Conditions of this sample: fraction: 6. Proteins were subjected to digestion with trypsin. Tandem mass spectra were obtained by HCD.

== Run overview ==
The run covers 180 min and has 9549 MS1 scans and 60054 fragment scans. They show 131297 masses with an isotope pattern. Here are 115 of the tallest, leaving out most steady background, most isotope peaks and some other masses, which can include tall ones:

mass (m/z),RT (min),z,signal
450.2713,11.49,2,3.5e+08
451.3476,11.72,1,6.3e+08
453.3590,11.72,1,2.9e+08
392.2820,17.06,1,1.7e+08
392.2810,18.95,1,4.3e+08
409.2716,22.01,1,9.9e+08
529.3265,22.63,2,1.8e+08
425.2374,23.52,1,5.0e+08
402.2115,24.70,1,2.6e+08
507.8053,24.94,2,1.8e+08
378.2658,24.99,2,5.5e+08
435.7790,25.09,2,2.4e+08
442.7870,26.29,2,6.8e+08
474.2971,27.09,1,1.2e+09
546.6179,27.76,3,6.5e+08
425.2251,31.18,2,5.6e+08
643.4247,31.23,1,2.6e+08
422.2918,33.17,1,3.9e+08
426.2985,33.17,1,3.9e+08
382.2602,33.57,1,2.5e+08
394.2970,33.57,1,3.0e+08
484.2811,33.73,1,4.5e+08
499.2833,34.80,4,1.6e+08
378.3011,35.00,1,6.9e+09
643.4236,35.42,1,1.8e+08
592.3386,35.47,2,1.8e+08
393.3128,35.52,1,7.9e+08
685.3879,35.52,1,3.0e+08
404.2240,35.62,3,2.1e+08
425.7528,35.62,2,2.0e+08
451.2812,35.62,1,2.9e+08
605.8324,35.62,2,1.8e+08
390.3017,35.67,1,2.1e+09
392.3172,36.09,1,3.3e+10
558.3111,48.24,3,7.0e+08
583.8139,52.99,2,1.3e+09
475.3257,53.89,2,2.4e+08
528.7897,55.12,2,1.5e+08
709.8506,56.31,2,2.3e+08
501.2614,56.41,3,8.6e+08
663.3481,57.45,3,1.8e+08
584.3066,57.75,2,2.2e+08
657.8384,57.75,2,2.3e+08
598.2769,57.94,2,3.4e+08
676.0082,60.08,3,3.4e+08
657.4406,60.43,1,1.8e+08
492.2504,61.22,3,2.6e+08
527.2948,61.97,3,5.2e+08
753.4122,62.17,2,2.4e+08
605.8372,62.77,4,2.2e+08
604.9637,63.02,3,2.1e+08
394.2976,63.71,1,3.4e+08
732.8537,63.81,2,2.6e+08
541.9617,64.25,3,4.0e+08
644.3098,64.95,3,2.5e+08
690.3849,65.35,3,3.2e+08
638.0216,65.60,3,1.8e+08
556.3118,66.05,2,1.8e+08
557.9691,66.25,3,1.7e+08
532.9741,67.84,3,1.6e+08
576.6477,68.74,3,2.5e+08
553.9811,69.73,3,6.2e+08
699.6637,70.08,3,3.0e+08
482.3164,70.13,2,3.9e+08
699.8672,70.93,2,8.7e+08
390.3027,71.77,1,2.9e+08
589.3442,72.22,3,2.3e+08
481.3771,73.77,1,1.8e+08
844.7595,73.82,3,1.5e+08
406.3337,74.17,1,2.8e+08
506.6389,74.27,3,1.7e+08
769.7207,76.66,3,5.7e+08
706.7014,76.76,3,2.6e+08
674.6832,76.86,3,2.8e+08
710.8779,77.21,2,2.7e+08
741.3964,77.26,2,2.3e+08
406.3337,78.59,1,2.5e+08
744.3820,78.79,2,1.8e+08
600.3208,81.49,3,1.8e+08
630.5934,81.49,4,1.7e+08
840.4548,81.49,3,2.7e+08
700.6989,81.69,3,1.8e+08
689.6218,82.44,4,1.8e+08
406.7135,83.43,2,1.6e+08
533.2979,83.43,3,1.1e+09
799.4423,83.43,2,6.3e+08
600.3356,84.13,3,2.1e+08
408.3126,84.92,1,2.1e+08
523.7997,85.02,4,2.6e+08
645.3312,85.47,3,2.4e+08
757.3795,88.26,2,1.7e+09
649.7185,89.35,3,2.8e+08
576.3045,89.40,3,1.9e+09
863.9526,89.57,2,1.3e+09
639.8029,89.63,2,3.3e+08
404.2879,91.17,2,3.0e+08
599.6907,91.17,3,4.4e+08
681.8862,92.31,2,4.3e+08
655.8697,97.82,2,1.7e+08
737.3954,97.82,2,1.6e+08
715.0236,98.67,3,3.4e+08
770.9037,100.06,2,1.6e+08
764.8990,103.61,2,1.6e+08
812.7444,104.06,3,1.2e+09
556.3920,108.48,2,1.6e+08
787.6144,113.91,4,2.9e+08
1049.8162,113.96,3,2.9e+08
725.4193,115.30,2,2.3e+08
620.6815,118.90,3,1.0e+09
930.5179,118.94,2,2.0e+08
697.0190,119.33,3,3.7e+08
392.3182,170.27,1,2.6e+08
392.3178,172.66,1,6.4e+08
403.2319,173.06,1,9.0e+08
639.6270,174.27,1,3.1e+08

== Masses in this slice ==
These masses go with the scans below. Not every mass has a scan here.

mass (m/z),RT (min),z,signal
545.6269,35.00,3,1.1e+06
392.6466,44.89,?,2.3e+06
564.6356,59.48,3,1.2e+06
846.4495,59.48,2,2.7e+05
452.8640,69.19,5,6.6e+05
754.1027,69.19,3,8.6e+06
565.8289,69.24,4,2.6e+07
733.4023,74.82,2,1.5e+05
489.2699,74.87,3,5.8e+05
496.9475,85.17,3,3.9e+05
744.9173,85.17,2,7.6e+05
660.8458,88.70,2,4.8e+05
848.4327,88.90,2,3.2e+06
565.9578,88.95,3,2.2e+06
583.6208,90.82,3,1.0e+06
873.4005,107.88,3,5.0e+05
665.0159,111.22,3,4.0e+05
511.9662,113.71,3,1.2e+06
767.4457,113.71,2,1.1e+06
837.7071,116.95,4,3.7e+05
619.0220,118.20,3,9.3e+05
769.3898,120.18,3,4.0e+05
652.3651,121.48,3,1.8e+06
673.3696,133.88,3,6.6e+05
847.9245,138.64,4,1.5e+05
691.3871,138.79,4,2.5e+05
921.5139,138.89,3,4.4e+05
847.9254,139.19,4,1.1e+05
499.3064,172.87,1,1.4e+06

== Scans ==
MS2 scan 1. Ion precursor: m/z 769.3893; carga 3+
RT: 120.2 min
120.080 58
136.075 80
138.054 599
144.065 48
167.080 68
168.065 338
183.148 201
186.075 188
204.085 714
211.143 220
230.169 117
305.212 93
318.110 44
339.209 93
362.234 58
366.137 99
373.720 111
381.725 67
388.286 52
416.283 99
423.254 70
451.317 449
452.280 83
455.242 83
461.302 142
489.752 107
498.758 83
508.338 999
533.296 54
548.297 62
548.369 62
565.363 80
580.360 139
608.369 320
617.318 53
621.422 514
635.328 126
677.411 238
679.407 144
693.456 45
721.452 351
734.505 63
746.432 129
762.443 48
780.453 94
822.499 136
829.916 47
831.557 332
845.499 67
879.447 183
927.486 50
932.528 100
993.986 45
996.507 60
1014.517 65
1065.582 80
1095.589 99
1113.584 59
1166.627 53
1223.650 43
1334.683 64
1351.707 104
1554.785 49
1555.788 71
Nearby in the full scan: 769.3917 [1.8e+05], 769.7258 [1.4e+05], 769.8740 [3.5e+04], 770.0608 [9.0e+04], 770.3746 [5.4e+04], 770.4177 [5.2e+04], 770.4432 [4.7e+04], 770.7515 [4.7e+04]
Assignments: 120.080 = imm F | 136.075 = imm Y | 305.212 = whole tag | 339.209 = y3++ | 373.720 = y4-H3PO4++ | 423.254 = y5-H3PO4++ | 451.317 = y1+ | 452.280 = b1+ | 548.297 = y7-H3PO4++ | 565.363 = b2+ | 580.360 = y2+ | 677.411 = y3+ | 679.407 = b3+ | 746.432 = y4-H3PO4+ | 762.443 = b4-H2O+ | 780.453 = b4+ | 845.499 = y5-H3PO4+ | 927.486 = b5+ | 932.528 = y6-H3PO4+ | 996.507 = b6-H2O+ | 1014.517 = b6+ | 1113.584 = b7+
Suggested sequence: [TMTpro]-FLNTM[Oxidation]SVYSVS[Phospho]PEK[TMTpro] - 99%

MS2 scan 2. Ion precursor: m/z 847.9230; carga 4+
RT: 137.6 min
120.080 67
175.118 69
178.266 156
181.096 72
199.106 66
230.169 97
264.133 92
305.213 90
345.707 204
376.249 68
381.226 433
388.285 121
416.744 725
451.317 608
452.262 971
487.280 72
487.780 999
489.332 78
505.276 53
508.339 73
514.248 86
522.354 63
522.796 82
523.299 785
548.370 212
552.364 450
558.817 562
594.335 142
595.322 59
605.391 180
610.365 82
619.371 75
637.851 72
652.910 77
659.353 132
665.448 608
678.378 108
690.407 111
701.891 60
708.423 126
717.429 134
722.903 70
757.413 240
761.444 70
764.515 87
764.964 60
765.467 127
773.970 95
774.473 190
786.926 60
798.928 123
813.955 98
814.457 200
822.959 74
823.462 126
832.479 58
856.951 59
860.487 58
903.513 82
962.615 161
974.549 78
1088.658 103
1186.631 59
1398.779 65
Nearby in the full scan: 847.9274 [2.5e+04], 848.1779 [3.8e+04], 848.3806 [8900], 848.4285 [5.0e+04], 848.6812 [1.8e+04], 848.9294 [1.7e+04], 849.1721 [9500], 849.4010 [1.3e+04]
Assignments: 305.213 = whole tag | 376.249 = b1+ | 451.317 = y1+ | 552.364 = y2+ | 619.371 = b4+ | 665.448 = y3+ | 690.407 = b5+ | 761.444 = b6+ | 764.515 = y4+ | 832.479 = b7+ | 903.513 = b8+ | 962.615 = y6+ | 974.549 = b9+ | 1088.658 = y8-H3PO4+ | 1186.631 = y8+
Suggested sequence: [TMTpro]-ATAAAAAAAAAASVAS[Phospho]ASSSSTAGS[Phospho]PTVLTK[TMTpro] - 30% / [TMTpro]-ATAAAAAAAAAAS[Phospho]VASASSSSTAGS[Phospho]PTVLTK[TMTpro] - 15% / [TMTpro]-ATAAAAAAAAAASVASASSSS[Phospho]TAGS[Phospho]PTVLTK[TMTpro] - 10% / [TMTpro]-ATAAAAAAAAAASVASASSS[Phospho]STAGS[Phospho]PTVLTK[TMTpro] - 10%
The fragments leave the site open.

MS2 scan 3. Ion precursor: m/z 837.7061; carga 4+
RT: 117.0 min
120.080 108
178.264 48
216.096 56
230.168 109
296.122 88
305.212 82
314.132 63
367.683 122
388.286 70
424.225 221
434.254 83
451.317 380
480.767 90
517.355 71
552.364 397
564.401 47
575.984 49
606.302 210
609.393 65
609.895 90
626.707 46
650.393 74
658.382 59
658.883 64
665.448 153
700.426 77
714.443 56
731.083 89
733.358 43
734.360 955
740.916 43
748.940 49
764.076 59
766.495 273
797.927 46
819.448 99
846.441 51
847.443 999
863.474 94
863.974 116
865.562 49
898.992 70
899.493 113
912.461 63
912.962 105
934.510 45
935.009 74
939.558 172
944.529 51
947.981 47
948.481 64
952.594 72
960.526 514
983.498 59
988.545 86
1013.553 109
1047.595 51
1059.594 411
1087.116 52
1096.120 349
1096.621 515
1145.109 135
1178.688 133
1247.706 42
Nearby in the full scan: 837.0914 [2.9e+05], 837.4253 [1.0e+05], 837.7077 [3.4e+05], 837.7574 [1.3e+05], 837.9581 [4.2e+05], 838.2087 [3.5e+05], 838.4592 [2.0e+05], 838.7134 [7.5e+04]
Assignments: 296.122 = int. PSE-H2O | 305.212 = whole tag | 314.132 = int. PSE | 434.254 = b1+ | 451.317 = y1+ | 552.364 = y2+ | 606.302 = b3+ | 665.448 = y3+ | 734.360 = b4+ | 766.495 = y4+ | 819.448 = a5+ | 847.443 = b5+ | 865.562 = y5+ | 939.558 = y12-H3PO4++ | 944.529 = int. PSEPTK[TMTpro] | 952.594 = y6+ | 960.526 = b6+ | 988.545 = y12++ | 1047.595 = y14-H3PO4++ | 1059.594 = b7+ | 1096.120 = y15-H3PO4++ | 1096.621 = y15-H3PO4++ isotope | 1145.109 = y15++ | 1178.688 = y8+ | 1247.706 = y9-H3PO4+
Suggested sequence: [TMTpro]-EGDQLIVPSEPTK[TMTpro]S[Phospho]PESVTLTK[TMTpro] - 95%

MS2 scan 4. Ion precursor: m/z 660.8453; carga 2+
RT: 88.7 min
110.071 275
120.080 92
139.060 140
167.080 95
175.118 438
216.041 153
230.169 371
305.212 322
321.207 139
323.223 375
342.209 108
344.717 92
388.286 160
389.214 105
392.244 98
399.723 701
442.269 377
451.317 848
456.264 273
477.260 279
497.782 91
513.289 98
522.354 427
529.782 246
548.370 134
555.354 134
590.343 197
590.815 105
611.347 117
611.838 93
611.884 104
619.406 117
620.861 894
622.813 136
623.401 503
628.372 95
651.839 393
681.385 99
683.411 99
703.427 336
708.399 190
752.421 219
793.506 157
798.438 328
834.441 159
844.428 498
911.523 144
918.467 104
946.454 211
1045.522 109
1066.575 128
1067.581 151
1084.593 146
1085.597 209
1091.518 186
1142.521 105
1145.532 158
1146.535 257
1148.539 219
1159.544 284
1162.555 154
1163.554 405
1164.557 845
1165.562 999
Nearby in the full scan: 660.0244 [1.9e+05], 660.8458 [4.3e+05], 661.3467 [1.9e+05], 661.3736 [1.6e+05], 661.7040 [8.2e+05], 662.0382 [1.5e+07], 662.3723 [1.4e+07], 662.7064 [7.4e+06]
Assignments: 175.118 = y1+ | 216.041 = imm Y(ph) | 305.212 = whole tag | 477.260 = b2+ | 590.343 = b3+ | 651.839 = p-H2O++ | 703.427 = b4+ | 844.428 = y6+ | 946.454 = b5+ | 1045.522 = b6+
Suggested sequence: [TMTpro]-GDIIY[Phospho]VTR - 99%

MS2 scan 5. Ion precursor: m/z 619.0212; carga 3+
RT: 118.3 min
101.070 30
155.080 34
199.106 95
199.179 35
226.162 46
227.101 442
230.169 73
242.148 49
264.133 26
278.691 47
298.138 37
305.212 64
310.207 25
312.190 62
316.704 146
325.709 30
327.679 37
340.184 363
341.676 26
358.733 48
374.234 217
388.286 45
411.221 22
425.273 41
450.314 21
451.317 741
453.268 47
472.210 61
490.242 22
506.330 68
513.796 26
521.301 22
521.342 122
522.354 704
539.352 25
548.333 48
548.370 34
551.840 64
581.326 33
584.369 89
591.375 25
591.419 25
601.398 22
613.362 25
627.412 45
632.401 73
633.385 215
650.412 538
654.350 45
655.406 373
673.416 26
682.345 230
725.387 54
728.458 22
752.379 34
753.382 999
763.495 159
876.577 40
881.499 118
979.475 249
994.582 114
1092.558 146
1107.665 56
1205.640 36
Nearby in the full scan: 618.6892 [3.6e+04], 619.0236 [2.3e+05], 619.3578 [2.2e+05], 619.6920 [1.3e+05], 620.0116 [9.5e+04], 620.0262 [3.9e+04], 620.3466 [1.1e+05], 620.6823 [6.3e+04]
Assignments: 101.070 = imm Q | 199.106 = int. PE-CO | 226.162 = y1++ | 227.101 = int. PE | 242.148 = int. IQ | 298.138 = int. APE | 305.212 = whole tag | 325.709 = y3++ | 340.184 = int. PEL | 411.221 = int. LAPE | 451.317 = y1+ | 453.268 = int. PELI | 472.210 = b1+ | 522.354 = y2+ | 551.840 = y7++ | 581.326 = int. PELIQ | 584.369 = b3-H3PO4+ | 632.401 = y3-H2O+ | 633.385 = y3-NH3+ | 650.412 = y3+ | 654.350 = a3+ | 655.406 = b4-H3PO4+ | 682.345 = b3+ | 725.387 = a4+ | 753.382 = b4+ | 763.495 = y4+ | 876.577 = y5+ | 881.499 = b6-H3PO4+ | 979.475 = b6+ | 994.582 = b7-H3PO4+ | 1092.558 = b7+ | 1107.665 = b8-H3PO4+ | 1205.640 = b8+
Suggested sequence: [TMTpro]-S[Phospho]PLAPELIQAK[TMTpro] - 99%

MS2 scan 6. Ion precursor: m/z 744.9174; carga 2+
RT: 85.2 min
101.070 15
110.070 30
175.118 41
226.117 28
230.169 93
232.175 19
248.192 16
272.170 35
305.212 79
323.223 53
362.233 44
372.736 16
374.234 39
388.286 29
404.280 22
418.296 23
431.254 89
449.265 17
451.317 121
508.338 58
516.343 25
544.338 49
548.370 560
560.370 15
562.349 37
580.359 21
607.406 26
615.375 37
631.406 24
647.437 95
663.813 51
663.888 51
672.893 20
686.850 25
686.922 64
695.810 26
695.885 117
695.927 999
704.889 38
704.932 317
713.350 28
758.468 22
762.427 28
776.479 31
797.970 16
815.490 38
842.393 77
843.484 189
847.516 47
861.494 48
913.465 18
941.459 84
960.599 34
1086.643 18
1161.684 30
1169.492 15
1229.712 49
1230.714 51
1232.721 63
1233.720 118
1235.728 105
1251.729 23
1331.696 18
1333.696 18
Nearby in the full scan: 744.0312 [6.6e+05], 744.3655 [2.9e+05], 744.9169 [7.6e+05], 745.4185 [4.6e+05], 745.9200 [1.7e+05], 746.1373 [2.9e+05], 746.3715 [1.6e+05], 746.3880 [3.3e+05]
Assignments: 305.212 = whole tag | 362.233 = b1+ | 431.254 = b2-H3PO4+ | 451.317 = y1+ | 544.338 = b3-H3PO4+ | 548.370 = y2+ | 615.375 = b4-H3PO4+ | 647.437 = y3+ | 695.927 = p-H3PO4++ | 713.350 = b4+ | 758.468 = y4-H2O+ | 776.479 = y4+ | 842.393 = b5+ | 843.484 = b6-H3PO4+ | 847.516 = y5+ | 913.465 = a6+ | 941.459 = b6+ | 960.599 = y6+
Suggested sequence: [TMTpro]-GS[Phospho]LAEVPK[TMTpro] - 99%

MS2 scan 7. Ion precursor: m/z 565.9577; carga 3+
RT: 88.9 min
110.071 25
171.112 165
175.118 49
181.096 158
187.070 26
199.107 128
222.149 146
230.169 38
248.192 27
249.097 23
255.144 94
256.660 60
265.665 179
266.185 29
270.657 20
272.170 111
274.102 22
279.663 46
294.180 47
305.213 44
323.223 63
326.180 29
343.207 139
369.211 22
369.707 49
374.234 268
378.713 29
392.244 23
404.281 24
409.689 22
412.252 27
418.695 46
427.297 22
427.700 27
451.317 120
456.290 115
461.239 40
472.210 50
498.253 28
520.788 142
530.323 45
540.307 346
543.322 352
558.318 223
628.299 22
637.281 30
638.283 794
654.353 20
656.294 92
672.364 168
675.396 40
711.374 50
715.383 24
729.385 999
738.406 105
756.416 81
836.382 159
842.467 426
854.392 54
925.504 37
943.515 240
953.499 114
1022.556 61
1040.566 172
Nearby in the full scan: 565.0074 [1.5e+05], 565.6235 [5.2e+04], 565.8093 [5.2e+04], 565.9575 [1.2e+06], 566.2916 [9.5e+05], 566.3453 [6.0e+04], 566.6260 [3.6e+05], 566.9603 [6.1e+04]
Assignments: 171.112 = int. LG | 175.118 = y1+ | 181.096 = int. PT-H2O | 187.070 = int. GE | 199.107 = int. PT | 255.144 = y2-NH3+ | 272.170 = y2+ | 274.102 = int. GES | 305.213 = whole tag | 326.180 = y3-NH3+ | 343.207 = y3+ | 369.211 = int. PTLG | 456.290 = y4+ | 472.210 = b1+ | 498.253 = int. PTLGE | 520.788 = y10++ | 543.322 = y5+ | 558.318 = b3-H3PO4+ | 628.299 = a3+ | 638.283 = b3-H2O+ | 654.353 = y6-H2O+ | 656.294 = b3+ | 672.364 = y6+ | 711.374 = y7-H2O+ | 729.385 = y7+ | 756.416 = b5-H3PO4+ | 836.382 = b5-H2O+ | 842.467 = y8+ | 854.392 = b5+ | 925.504 = y9-H2O+ | 943.515 = y9+ | 1022.556 = y10-H2O+ | 1040.566 = y10+
Suggested sequence: [TMTpro]-S[Phospho]PSPTLGESLAPR - 95%

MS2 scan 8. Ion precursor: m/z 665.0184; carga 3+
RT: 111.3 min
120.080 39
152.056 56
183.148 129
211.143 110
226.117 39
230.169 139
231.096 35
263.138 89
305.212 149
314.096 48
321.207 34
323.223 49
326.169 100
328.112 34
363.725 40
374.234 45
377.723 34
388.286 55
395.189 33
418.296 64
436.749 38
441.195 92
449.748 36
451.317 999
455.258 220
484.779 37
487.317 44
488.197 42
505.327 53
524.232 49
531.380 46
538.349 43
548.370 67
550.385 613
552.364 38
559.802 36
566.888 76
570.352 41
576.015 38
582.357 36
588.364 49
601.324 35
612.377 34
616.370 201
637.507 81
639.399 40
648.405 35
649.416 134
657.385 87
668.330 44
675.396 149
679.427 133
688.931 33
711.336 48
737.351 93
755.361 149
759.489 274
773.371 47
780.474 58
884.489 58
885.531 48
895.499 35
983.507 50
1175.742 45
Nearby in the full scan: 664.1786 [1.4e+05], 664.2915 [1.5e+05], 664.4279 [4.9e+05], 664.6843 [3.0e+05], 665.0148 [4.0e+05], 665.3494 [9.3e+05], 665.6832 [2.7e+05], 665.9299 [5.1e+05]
Assignments: 183.148 = int. PL-CO | 211.143 = int. PL | 231.096 = int. TE | 305.212 = whole tag | 326.169 = int. PLD | 441.195 = int. PLDD | 451.317 = y1+ | 487.317 = b2-H3PO4+ | 550.385 = y2+ | 588.364 = b3-H3PO4+ | 668.330 = b3-H2O+ | 675.396 = b4-H3PO4+ | 679.427 = y3+ | 755.361 = b4-H2O+ | 773.371 = b4+ | 780.474 = y4+ | 885.531 = b6-H3PO4+ | 895.499 = y5+ | 983.507 = b6+
Suggested sequence: [TMTpro]-S[Phospho]LTSPLDDTEVK[TMTpro] - 60% / [TMTpro]-SLTS[Phospho]PLDDTEVK[TMTpro] - 20% / [TMTpro]-SLT[Phospho]SPLDDTEVK[TMTpro] - 15%
The fragments leave the site open.

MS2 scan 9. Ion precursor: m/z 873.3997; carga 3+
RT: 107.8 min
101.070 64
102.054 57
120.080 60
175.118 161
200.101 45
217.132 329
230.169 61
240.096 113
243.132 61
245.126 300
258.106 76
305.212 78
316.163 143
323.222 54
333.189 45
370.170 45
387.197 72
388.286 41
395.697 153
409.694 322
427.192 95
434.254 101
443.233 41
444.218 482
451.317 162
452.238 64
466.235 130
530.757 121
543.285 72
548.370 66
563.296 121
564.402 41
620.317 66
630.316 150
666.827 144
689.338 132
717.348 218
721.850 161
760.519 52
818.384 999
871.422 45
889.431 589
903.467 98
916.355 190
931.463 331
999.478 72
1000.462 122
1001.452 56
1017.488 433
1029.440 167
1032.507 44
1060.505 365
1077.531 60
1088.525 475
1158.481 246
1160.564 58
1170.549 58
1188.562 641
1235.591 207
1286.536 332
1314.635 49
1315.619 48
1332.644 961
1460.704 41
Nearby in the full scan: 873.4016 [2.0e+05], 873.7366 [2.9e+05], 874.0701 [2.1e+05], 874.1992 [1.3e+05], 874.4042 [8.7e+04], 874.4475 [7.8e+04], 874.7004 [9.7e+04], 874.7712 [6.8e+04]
Assignments: 101.070 = imm Q | 102.054 = imm E | 120.080 = imm F | 175.118 = y1+ | 200.101 = int. AQ | 217.132 = int. PF-CO | 240.096 = int. EQ-H2O | 243.132 = int. EL | 245.126 = int. PF | 258.106 = int. EQ | 305.212 = whole tag | 316.163 = int. PFA | 370.170 = y3-NH3+ | 387.197 = y3+ | 427.192 = y4-NH3+ | 434.254 = b1+ | 444.218 = y4+ | 543.285 = y5+ | 563.296 = b2+ | 620.317 = b3+ | 630.316 = y6+ | 666.827 = y13++ | 689.338 = b4-H3PO4+ | 717.348 = y7+ | 721.850 = y14-H2O++ | 818.384 = b5-H3PO4+ | 871.422 = y9-H2O+ | 889.431 = y9+ | 916.355 = b5+ | 931.463 = b6-H3PO4+ | 999.478 = y10-H2O+ | 1000.462 = y10-NH3+ | 1017.488 = y10+ | 1029.440 = b6+ | 1060.505 = b7-H3PO4+ | 1088.525 = y11+ | 1158.481 = b7+ | 1188.562 = b8-H3PO4+ | 1235.591 = y12+ | 1286.536 = b8+ | 1314.635 = y13-H2O+ | 1315.619 = y13-NH3+ | 1332.644 = y13+ | 1460.704 = y14+
Suggested sequence: [TMTpro]-EEGS[Phospho]ELEQPFAQATSSVGPDR - 98%

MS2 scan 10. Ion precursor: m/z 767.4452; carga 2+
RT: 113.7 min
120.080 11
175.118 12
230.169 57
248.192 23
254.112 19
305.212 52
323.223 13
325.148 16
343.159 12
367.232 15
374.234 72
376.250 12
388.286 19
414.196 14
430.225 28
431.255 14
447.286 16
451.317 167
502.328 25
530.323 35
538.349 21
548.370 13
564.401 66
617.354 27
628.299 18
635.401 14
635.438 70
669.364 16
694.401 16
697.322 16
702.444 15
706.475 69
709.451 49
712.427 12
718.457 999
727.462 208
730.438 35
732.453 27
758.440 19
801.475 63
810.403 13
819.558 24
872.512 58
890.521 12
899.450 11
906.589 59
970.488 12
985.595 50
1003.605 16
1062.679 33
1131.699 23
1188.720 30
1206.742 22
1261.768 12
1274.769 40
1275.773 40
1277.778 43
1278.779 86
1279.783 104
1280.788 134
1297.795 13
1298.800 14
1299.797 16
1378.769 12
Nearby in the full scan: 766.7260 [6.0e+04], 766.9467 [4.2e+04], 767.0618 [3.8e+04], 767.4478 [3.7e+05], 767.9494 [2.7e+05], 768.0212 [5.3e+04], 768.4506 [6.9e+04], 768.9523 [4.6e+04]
Assignments: 305.212 = whole tag | 431.255 = b2-H3PO4+ | 451.317 = y1+ | 530.323 = b3-H3PO4+ | 564.401 = y2+ | 617.354 = b4-H3PO4+ | 628.299 = b3+ | 635.438 = y3+ | 697.322 = b4-H2O+ | 706.475 = y4+ | 718.457 = p-H3PO4++ | 730.438 = b5-H3PO4+ | 758.440 = p-H2O++ | 801.475 = b6-H3PO4+ | 810.403 = b5-H2O+ | 819.558 = y5+ | 872.512 = b7-H3PO4+ | 899.450 = b6+ | 906.589 = y6+ | 970.488 = b7+ | 985.595 = b8-H3PO4+ | 1062.679 = y8+
Suggested sequence: [TMTpro]-S[Phospho]GVSLAALK[TMTpro] - 99%

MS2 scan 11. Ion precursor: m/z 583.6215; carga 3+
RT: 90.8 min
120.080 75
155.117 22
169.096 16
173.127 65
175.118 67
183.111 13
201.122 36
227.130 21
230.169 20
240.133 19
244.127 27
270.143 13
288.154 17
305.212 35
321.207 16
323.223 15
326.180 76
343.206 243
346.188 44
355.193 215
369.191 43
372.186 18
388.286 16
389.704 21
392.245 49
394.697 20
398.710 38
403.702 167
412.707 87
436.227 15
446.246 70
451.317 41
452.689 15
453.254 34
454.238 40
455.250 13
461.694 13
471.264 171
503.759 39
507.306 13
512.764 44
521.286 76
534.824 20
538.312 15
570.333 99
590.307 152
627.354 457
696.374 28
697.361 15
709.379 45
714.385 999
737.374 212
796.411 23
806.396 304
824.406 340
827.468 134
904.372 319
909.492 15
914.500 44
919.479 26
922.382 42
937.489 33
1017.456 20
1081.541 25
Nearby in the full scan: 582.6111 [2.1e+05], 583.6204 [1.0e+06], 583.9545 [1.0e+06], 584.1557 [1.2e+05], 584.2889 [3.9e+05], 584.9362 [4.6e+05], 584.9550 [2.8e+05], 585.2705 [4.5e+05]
Assignments: 120.080 = imm F | 169.096 = int. PA | 173.127 = int. SI-CO | 175.118 = y1+ | 183.111 = int. SI-H2O | 201.122 = int. SI | 244.127 = int. SGV | 270.143 = int. SIS-H2O | 288.154 = int. SIS | 305.212 = whole tag | 326.180 = y3-NH3+ | 343.206 = y3+ | 372.186 = int. SGVQ | 392.245 = b1+ | 453.254 = y4-H2O+ | 454.238 = y4-NH3+ | 471.264 = y4+ | 521.286 = b2+ | 570.333 = y5+ | 590.307 = b3-H3PO4+ | 627.354 = y6+ | 696.374 = y7-H2O+ | 697.361 = y7-NH3+ | 714.385 = y7+ | 737.374 = b4-H3PO4+ | 824.406 = b5-H3PO4+ | 827.468 = y8+ | 904.372 = b5-H2O+ | 914.500 = y9+ | 922.382 = b5+ | 937.489 = b6-H3PO4+ | 1017.456 = b6-H2O+ | 1081.541 = b8-H3PO4+
Suggested sequence: [TMTpro]-SES[Phospho]FSISGVQPAR - 99%

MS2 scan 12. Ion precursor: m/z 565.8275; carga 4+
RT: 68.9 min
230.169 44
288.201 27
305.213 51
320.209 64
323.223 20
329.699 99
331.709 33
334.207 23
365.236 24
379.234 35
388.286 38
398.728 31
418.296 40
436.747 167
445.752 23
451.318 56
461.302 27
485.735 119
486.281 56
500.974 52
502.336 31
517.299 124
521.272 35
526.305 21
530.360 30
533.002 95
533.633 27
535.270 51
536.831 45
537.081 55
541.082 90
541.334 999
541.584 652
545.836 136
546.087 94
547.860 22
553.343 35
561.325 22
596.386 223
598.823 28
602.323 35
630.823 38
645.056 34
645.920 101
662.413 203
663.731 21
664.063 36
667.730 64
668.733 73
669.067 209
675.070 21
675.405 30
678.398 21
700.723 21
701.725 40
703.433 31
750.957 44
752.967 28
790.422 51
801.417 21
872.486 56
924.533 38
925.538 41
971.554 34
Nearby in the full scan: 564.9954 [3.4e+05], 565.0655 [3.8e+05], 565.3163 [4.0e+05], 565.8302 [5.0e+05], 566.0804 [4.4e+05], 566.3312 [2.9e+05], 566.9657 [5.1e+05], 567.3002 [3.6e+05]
Assignments: 305.213 = whole tag | 329.699 = b4-H3PO4++ | 331.709 = y3++ | 379.234 = b5-H3PO4++ | 436.747 = b6-H3PO4++ | 451.318 = y1+ | 485.735 = b6++ | 486.281 = b7-H3PO4++ | 530.360 = int. PK[TMTpro] | 533.633 = b9+++ | 535.270 = b7++ | 541.334 = p-H3PO4++++ | 541.584 = p-H3PO4++++ isotope | 547.860 = y4++ | 561.325 = p-H2O++++ | 596.386 = y5++ | 645.920 = y6++ | 662.413 = y3+ | 703.433 = y7++ | 750.957 = b9-H3PO4++ | 752.967 = y8++ | 872.486 = b6-H3PO4+ | 971.554 = b7-H3PO4+
Suggested sequence: [TMTpro]-RAGS[Phospho]VDVPK[TMTpro]PNK[TMTpro] - 98%

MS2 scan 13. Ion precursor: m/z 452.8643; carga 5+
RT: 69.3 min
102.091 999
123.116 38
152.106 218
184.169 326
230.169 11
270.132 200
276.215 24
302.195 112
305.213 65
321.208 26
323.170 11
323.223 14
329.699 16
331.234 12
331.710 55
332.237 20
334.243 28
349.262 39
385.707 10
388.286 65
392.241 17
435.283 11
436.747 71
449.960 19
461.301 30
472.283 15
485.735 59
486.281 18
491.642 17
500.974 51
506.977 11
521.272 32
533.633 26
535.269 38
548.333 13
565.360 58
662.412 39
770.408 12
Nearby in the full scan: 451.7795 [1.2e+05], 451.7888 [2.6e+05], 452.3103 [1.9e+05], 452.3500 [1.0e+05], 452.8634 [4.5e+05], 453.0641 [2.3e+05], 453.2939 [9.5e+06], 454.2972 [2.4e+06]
Same neutral mass as scan 12, in a different charge state and at about the same time. Recurring here: scan 12's b6++, b7++, b9+++, y3+ and y3++.
Assignments: 305.213 = whole tag | 329.699 = b4-H3PO4++ | 331.710 = y3++ | 436.747 = b6-H3PO4++ | 485.735 = b6++ | 486.281 = b7-H3PO4++ | 533.633 = b9+++ | 535.269 = b7++ | 548.333 = y2-NH3+ | 565.360 = y2+ | 662.412 = y3+
Suggested sequence: [TMTpro]-RAGS[Phospho]VDVPK[TMTpro]PNK[TMTpro] - 80%

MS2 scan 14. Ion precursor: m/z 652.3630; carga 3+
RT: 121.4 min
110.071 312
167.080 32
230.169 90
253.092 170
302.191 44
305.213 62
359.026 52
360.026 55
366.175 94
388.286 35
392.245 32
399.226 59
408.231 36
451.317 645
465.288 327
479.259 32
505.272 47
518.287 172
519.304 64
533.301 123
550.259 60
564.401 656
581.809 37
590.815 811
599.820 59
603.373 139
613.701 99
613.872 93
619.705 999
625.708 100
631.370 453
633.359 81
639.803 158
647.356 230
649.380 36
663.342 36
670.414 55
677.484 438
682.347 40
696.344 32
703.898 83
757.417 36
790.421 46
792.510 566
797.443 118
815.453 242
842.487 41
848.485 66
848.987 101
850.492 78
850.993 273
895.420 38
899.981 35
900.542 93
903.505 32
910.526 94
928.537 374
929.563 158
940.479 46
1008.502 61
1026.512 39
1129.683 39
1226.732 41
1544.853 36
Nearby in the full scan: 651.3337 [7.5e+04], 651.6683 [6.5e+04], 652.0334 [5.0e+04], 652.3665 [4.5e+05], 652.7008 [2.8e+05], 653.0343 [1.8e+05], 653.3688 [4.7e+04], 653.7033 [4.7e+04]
Assignments: 110.071 = imm H | 253.092 = int. HD | 305.213 = whole tag | 366.175 = int. LHD | 392.245 = b1+ | 451.317 = y1+ | 465.288 = y5++ | 479.259 = int. LHDI | 518.287 = b3-H3PO4+ | 533.301 = b8-H3PO4++ | 550.259 = int. PSLHD | 564.401 = y2+ | 590.815 = b9-H3PO4++ | 613.872 = y8++ | 619.705 = p-H3PO4+++ | 631.370 = b4-H3PO4+ | 639.803 = b9++ | 647.356 = b10-H3PO4++ | 663.342 = int. PSLHDI | 670.414 = y9++ | 677.484 = y3+ | 696.344 = b10++ | 703.898 = b11-H3PO4++ | 792.510 = y4+ | 815.453 = b6-H3PO4+ | 895.420 = b6-H2O+ | 928.537 = b7-H3PO4+ | 929.563 = y5+ | 1008.502 = b7-H2O+ | 1026.512 = b7+ | 1129.683 = y7+ | 1226.732 = y8+
Suggested sequence: [TMTpro]-SGS[Phospho]LPSLHDIIK[TMTpro] - 90% / [TMTpro]-S[Phospho]GSLPSLHDIIK[TMTpro] - 5%
The fragments leave the site open.

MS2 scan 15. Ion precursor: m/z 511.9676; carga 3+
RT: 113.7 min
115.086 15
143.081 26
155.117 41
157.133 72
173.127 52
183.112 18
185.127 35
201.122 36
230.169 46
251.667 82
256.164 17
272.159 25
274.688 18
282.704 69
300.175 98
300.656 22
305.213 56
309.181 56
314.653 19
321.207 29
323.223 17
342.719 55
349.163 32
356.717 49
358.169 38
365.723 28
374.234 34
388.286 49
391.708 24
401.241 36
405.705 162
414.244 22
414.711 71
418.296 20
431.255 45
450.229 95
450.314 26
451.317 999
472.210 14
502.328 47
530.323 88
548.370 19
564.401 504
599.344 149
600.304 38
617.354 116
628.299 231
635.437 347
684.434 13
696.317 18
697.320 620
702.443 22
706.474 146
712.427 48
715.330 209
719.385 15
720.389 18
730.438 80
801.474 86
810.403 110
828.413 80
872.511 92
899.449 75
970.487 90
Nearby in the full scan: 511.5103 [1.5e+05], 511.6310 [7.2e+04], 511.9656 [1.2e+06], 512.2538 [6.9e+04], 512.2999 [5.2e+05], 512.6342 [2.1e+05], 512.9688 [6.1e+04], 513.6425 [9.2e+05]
The same neutral mass as scan 10, at another charge and at about the same time. Recurring here: scan 10's b3+, b6+, b7+, y1+, y2+, y3+ and y4+.
Assignments: 115.086 = int. AA-CO | 143.081 = int. AA | 157.133 = int. LA-CO | 173.127 = int. SL-CO | 183.112 = int. SL-H2O | 185.127 = int. LA | 201.122 = int. SL | 256.164 = int. LAA | 272.159 = int. SLA | 282.704 = y2++ | 305.213 = whole tag | 431.255 = b2-H3PO4+ | 451.317 = y1+ | 472.210 = b1+ | 530.323 = b3-H3PO4+ | 564.401 = y2+ | 600.304 = a3+ | 617.354 = b4-H3PO4+ | 628.299 = b3+ | 635.437 = y3+ | 697.320 = b4-H2O+ | 706.474 = y4+ | 715.330 = b4+ | 730.438 = b5-H3PO4+ | 801.474 = b6-H3PO4+ | 810.403 = b5-H2O+ | 828.413 = b5+ | 872.511 = b7-H3PO4+ | 899.449 = b6+ | 970.487 = b7+
Suggested sequence: [TMTpro]-S[Phospho]GVSLAALK[TMTpro] - 99%

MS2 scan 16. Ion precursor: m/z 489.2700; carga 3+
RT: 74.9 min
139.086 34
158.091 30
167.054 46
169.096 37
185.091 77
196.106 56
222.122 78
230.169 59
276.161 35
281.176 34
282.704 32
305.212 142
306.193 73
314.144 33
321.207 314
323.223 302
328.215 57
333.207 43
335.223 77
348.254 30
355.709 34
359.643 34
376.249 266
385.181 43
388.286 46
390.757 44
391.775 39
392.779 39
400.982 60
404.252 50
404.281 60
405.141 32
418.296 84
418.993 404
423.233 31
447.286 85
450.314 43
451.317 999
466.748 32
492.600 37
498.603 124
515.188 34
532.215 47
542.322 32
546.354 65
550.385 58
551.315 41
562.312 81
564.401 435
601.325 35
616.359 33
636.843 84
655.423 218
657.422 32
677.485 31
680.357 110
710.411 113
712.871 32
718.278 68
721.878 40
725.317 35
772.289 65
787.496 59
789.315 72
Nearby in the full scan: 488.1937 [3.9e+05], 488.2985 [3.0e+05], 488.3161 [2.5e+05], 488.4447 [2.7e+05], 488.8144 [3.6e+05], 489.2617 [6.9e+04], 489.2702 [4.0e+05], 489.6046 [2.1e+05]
Assignments: 158.091 = a2+ | 282.704 = y2++ | 305.212 = whole tag | 314.144 = b3+ | 385.181 = b4+ | 405.141 = int. AM[Oxidation]AD | 451.317 = y1+ | 515.188 = b5-NH3+ | 532.215 = b5+ | 564.401 = y2+ | 677.485 = y3+ | 718.278 = b7+ | 725.317 = b8-CH4SO+ | 772.289 = b8-NH3+ | 789.315 = b8+
Suggested sequence: NAQAM[Oxidation]ADALLK[TMTpro] - 99%

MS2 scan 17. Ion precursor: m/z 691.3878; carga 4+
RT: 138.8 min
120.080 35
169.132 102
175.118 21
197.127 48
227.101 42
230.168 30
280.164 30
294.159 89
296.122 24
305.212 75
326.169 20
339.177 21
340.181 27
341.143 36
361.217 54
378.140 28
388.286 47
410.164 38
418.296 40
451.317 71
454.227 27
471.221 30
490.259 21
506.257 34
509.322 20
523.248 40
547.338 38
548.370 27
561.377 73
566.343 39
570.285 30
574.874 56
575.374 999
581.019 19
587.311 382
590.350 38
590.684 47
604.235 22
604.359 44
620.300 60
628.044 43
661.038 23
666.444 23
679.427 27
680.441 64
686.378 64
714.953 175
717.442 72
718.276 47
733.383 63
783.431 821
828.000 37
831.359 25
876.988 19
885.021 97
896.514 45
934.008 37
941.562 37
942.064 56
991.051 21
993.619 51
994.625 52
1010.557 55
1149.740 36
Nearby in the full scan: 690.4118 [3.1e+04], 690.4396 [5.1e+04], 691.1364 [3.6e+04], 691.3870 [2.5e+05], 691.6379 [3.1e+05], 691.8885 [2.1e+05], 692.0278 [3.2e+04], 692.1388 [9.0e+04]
Assignments: 169.132 = int. PV-CO | 175.118 = y1+ | 197.127 = int. PV | 227.101 = int. PE | 294.159 = y5++ | 305.212 = whole tag | 326.169 = int. VPE | 341.143 = int. PEN | 361.217 = y3+ | 378.140 = int. PLS[Phospho] | 418.296 = b1+ | 454.227 = int. PENL | 490.259 = y4+ | 547.338 = b2+ | 570.285 = y5-NH3+ | 575.374 = b5++ | 587.311 = y5+ | 604.235 = int. PLS[Phospho]PE | 604.359 = b3+ | 680.441 = b7++ | 686.378 = y6+ | 714.953 = b8-H3PO4++ | 717.442 = b4+ | 718.276 = int. PLS[Phospho]PEN | 783.431 = y7+ | 828.000 = b10-H3PO4++ | 876.988 = b10++ | 885.021 = b11-H3PO4++ | 896.514 = y8+ | 934.008 = b11++ | 941.562 = b12-H3PO4++ | 942.064 = b12-H3PO4++ isotope | 1010.557 = y9+ | 1149.740 = b5+
Suggested sequence: [TMTpro]-LEGLK[TMTpro]PLS[Phospho]PENLPVPEVSR - 99%

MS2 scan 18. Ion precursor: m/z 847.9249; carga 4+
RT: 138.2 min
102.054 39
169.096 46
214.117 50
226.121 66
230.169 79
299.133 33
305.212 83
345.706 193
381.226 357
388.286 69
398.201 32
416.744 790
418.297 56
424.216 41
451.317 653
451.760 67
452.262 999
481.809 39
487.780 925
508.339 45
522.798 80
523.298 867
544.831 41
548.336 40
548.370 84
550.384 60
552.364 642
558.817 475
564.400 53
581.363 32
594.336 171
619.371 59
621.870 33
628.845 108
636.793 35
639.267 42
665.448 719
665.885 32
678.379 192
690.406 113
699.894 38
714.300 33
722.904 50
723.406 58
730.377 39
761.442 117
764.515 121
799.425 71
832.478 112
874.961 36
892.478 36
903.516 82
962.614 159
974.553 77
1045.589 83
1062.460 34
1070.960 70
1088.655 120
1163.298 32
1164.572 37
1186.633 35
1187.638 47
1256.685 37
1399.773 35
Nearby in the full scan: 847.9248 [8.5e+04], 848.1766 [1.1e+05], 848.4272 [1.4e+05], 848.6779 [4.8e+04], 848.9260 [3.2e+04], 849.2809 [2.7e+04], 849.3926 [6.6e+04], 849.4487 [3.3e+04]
Assignments: 214.117 = int. AAA | 305.212 = whole tag | 451.317 = y1+ | 481.809 = y6++ | 544.831 = y8-H3PO4++ | 548.336 = b3+ | 552.364 = y2+ | 619.371 = b4+ | 665.448 = y3+ | 690.406 = b5+ | 761.442 = b6+ | 764.515 = y4+ | 832.478 = b7+ | 903.516 = b8+ | 962.614 = y6+ | 974.553 = b9+ | 1045.589 = b10+ | 1088.655 = y8-H3PO4+ | 1186.633 = y8+ | 1187.638 = y8+ isotope | 1256.685 = b13-H3PO4+
Suggested sequence: [TMTpro]-ATAAAAAAAAAAS[Phospho]VASASSSSTAGS[Phospho]PTVLTK[TMTpro] - 65% / [TMTpro]-ATAAAAAAAAAASVASASSSS[Phospho]TAGS[Phospho]PTVLTK[TMTpro] - 5% / [TMTpro]-ATAAAAAAAAAASVASAS[Phospho]SSSTAGS[Phospho]PTVLTK[TMTpro] - 5% / [TMTpro]-ATAAAAAAAAAASVASASSS[Phospho]STAGS[Phospho]PTVLTK[TMTpro] - 5%
The fragments leave the site open.

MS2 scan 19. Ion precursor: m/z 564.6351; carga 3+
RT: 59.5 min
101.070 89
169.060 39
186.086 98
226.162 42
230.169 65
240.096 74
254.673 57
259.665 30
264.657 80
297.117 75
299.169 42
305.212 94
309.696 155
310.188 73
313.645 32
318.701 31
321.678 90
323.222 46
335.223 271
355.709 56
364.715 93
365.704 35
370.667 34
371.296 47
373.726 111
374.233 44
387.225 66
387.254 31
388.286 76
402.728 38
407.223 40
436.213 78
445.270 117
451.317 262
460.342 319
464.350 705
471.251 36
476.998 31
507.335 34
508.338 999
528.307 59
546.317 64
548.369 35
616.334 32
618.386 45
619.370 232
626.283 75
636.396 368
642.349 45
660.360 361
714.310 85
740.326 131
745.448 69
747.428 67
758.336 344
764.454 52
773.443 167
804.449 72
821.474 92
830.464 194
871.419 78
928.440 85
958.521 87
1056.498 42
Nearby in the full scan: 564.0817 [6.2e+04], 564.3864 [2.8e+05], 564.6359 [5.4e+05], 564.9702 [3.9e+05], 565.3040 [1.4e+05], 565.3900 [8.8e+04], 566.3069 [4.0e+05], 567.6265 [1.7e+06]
Assignments: 101.070 = imm Q | 186.086 = int. GQ | 226.162 = y1++ | 254.673 = y2++ | 299.169 = int. LGQ | 305.212 = whole tag | 310.188 = y3-NH3++ | 318.701 = y3++ | 402.728 = y5-NH3++ | 445.270 = b2-H3PO4+ | 451.317 = y1+ | 508.338 = y2+ | 546.317 = b3-H3PO4+ | 618.386 = y3-H2O+ | 619.370 = y3-NH3+ | 626.283 = b3-H2O+ | 636.396 = y3+ | 660.360 = b4-H3PO4+ | 740.326 = b4-H2O+ | 747.428 = y4-NH3+ | 758.336 = b4+ | 764.454 = y4+ | 773.443 = b5-H3PO4+ | 804.449 = y5-NH3+ | 821.474 = y5+ | 830.464 = b6-H3PO4+ | 871.419 = b5+ | 928.440 = b6+ | 958.521 = b7-H3PO4+ | 1056.498 = b7+
Suggested sequence: [TMTpro]-S[Phospho]ATNLGQQGK[TMTpro] - 98%

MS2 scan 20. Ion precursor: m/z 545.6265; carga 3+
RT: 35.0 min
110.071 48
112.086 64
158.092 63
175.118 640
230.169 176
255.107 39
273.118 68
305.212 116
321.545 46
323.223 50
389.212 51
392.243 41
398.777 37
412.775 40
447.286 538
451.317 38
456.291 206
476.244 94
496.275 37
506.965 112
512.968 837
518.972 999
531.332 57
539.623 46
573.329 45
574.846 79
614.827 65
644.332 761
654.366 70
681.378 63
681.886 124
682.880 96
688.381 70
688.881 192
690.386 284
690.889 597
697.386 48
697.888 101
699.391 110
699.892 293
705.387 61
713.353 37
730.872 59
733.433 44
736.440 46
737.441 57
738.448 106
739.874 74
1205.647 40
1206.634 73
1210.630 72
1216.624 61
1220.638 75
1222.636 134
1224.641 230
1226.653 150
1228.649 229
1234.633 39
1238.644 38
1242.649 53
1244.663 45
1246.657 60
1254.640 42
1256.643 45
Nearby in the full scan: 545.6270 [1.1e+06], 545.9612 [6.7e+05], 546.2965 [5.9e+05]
Assignments: 112.086 = imm R-NH3 | 158.092 = y1-NH3+ | 175.118 = y1+ | 273.118 = y2-NH3+ | 305.212 = whole tag | 389.212 = y3+ | 392.243 = b1+ | 412.775 = b2++ | 447.286 = b3-H3PO4++ | 476.244 = y4+ | 496.275 = b3++ | 512.968 = p-H3PO4+++ | 531.332 = b5-H3PO4++ | 539.623 = p-H2O+++ | 573.329 = y8-H3PO4++ | 574.846 = b6-H3PO4++ | 614.827 = b6-H2O++ | 644.332 = y6+ | 681.886 = b8-H3PO4++ | 713.353 = y7-H3PO4+ | 1228.649 = b6-H2O+ | 1246.657 = b6+
Suggested sequence: [TMTpro]-SK[TMTpro]S[Phospho]PASVDR - 99%

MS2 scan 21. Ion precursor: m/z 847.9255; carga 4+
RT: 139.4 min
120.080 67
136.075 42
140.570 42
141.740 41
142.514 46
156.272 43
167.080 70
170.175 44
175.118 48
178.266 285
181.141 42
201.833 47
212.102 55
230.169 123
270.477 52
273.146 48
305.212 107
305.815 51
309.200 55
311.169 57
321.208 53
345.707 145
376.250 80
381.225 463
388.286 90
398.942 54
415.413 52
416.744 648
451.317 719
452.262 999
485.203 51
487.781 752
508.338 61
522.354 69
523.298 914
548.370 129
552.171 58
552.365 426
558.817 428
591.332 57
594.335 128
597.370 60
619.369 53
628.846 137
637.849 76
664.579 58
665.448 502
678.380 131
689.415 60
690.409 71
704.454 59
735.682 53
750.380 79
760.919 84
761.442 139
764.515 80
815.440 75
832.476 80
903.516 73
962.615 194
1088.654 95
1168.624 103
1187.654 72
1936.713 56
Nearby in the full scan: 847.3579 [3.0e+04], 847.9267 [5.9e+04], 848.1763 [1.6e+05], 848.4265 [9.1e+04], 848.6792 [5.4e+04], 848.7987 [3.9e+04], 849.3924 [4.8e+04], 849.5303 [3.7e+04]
Assignments: 305.212 = whole tag | 376.250 = b1+ | 451.317 = y1+ | 552.365 = y2+ | 619.369 = b4+ | 665.448 = y3+ | 690.409 = b5+ | 761.442 = b6+ | 764.515 = y4+ | 832.476 = b7+ | 903.516 = b8+ | 962.615 = y6+ | 1088.654 = y8-H3PO4+ | 1168.624 = y8-H2O+ | 1187.654 = b12+
Suggested sequence: [TMTpro]-ATAAAAAAAAAAS[Phospho]VASASSSSTAGS[Phospho]PTVLTK[TMTpro] - 65%

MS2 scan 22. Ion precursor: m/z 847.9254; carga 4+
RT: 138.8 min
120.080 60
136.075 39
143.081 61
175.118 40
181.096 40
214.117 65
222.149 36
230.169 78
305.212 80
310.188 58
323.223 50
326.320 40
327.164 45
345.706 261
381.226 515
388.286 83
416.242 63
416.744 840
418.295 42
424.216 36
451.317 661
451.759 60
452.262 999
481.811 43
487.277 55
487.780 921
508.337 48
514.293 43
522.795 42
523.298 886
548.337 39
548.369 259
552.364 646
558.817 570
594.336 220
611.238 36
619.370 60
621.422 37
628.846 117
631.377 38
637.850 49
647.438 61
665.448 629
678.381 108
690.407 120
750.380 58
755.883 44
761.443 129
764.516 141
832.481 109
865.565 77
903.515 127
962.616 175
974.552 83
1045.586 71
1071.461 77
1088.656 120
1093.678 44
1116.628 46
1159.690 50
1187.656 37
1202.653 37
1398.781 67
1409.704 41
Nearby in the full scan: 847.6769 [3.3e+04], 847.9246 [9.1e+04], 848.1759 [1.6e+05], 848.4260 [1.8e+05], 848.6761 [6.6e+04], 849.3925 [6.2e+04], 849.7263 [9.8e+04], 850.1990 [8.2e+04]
Assignments: 214.117 = int. AAA | 305.212 = whole tag | 451.317 = y1+ | 481.811 = y6++ | 548.337 = b3+ | 552.364 = y2+ | 619.370 = b4+ | 647.438 = y3-H2O+ | 665.448 = y3+ | 690.407 = b5+ | 761.443 = b6+ | 764.516 = y4+ | 832.481 = b7+ | 865.565 = y5+ | 903.515 = b8+ | 962.616 = y6+ | 974.552 = b9+ | 1045.586 = b10+ | 1088.656 = y8-H3PO4+ | 1116.628 = b11+ | 1159.690 = y9-H3PO4+ | 1187.656 = b12+
Suggested sequence: [TMTpro]-ATAAAAAAAAAAS[Phospho]VASASSSSTAGS[Phospho]PTVLTK[TMTpro] - 60% / [TMTpro]-ATAAAAAAAAAASVAS[Phospho]ASSSSTAGS[Phospho]PTVLTK[TMTpro] - 5% / [TMTpro]-ATAAAAAAAAAASVASAS[Phospho]SSSTAGS[Phospho]PTVLTK[TMTpro] - 5% / [TMTpro]-ATAAAAAAAAAASVASASSS[Phospho]STAGS[Phospho]PTVLTK[TMTpro] - 5%
The fragments leave the site open.

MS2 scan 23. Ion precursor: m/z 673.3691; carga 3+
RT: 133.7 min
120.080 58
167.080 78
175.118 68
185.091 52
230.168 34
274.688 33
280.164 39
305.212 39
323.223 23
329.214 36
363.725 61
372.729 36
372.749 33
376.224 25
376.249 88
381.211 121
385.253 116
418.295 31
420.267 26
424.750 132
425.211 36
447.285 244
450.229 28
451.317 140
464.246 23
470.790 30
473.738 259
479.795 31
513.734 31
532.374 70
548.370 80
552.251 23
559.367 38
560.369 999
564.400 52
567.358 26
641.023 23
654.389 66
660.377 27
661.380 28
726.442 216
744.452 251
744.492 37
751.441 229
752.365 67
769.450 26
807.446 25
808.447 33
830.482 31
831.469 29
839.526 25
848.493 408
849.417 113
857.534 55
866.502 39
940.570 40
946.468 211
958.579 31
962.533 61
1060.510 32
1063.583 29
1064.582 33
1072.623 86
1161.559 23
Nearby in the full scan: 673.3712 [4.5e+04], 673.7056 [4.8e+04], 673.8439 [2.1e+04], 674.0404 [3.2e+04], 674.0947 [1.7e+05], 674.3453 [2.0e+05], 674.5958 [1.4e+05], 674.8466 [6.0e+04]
Assignments: 167.080 = int. PS-H2O | 175.118 = y1+ | 185.091 = int. PS | 305.212 = whole tag | 376.224 = y7-H3PO4++ | 376.249 = b1+ | 385.253 = y3+ | 424.750 = y8-H3PO4++ | 425.211 = y7++ | 447.285 = b2+ | 473.738 = y8++ | 532.374 = a3+ | 552.251 = y4+ | 560.369 = b3+ | 567.358 = y5-H3PO4+ | 654.389 = y6-H3PO4+ | 726.442 = b5-H2O+ | 744.452 = b5+ | 751.441 = y7-H3PO4+ | 752.365 = y6+ | 839.526 = b6-H2O+ | 848.493 = y8-H3PO4+ | 849.417 = y7+ | 857.534 = b6+ | 940.570 = b7-H2O+ | 946.468 = y8+ | 958.579 = b7+ | 962.533 = y9-H3PO4+ | 1060.510 = y9+ | 1063.583 = y10-H3PO4+ | 1064.582 = y10-H3PO4+ isotope | 1072.623 = b8+ | 1161.559 = y10+
Suggested sequence: [TMTpro]-AALPSLTNPPSLS[Phospho]PIR - 98%

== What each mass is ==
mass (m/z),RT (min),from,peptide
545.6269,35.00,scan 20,[TMTpro]-SK[TMTpro]S[Phospho]PASVDR
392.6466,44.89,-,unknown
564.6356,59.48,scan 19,[TMTpro]-S[Phospho]ATNLGQQGK[TMTpro]
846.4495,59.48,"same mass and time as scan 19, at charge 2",[TMTpro]-S[Phospho]ATNLGQQGK[TMTpro]
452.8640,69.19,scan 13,[TMTpro]-RAGS[Phospho]VDVPK[TMTpro]PNK[TMTpro] (uncertain)
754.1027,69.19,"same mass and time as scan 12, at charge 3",[TMTpro]-RAGS[Phospho]VDVPK[TMTpro]PNK[TMTpro]
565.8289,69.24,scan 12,[TMTpro]-RAGS[Phospho]VDVPK[TMTpro]PNK[TMTpro]
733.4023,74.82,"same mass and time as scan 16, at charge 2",NAQAM[Oxidation]ADALLK[TMTpro]
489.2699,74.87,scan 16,NAQAM[Oxidation]ADALLK[TMTpro]
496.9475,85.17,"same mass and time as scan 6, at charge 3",[TMTpro]-GS[Phospho]LAEVPK[TMTpro]
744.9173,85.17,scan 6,[TMTpro]-GS[Phospho]LAEVPK[TMTpro]
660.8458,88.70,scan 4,[TMTpro]-GDIIY[Phospho]VTR
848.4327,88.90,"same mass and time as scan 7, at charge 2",[TMTpro]-S[Phospho]PSPTLGESLAPR
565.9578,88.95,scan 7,[TMTpro]-S[Phospho]PSPTLGESLAPR
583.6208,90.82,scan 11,[TMTpro]-SES[Phospho]FSISGVQPAR
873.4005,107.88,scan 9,[TMTpro]-EEGS[Phospho]ELEQPFAQATSSVGPDR
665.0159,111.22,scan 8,[TMTpro]-S[Phospho]LTSPLDDTEVK[TMTpro] (site uncertain)
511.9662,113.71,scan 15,[TMTpro]-S[Phospho]GVSLAALK[TMTpro]
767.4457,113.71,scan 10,[TMTpro]-S[Phospho]GVSLAALK[TMTpro]
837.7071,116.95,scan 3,[TMTpro]-EGDQLIVPSEPTK[TMTpro]S[Phospho]PESVTLTK[TMTpro]
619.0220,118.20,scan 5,[TMTpro]-S[Phospho]PLAPELIQAK[TMTpro]
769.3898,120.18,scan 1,[TMTpro]-FLNTM[Oxidation]SVYSVS[Phospho]PEK[TMTpro]
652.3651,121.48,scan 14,[TMTpro]-SGS[Phospho]LPSLHDIIK[TMTpro] (site uncertain)
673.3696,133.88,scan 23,[TMTpro]-AALPSLTNPPSLS[Phospho]PIR
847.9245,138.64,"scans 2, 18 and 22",[TMTpro]-ATAAAAAAAAAAS[Phospho]VASASSSSTAGS[Phospho]PTVLTK[TMTpro] (site uncertain)
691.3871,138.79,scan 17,[TMTpro]-LEGLK[TMTpro]PLS[Phospho]PENLPVPEVSR
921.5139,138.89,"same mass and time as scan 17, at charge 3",[TMTpro]-LEGLK[TMTpro]PLS[Phospho]PENLPVPEVSR
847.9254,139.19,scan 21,[TMTpro]-ATAAAAAAAAAAS[Phospho]VASASSSSTAGS[Phospho]PTVLTK[TMTpro] (uncertain)
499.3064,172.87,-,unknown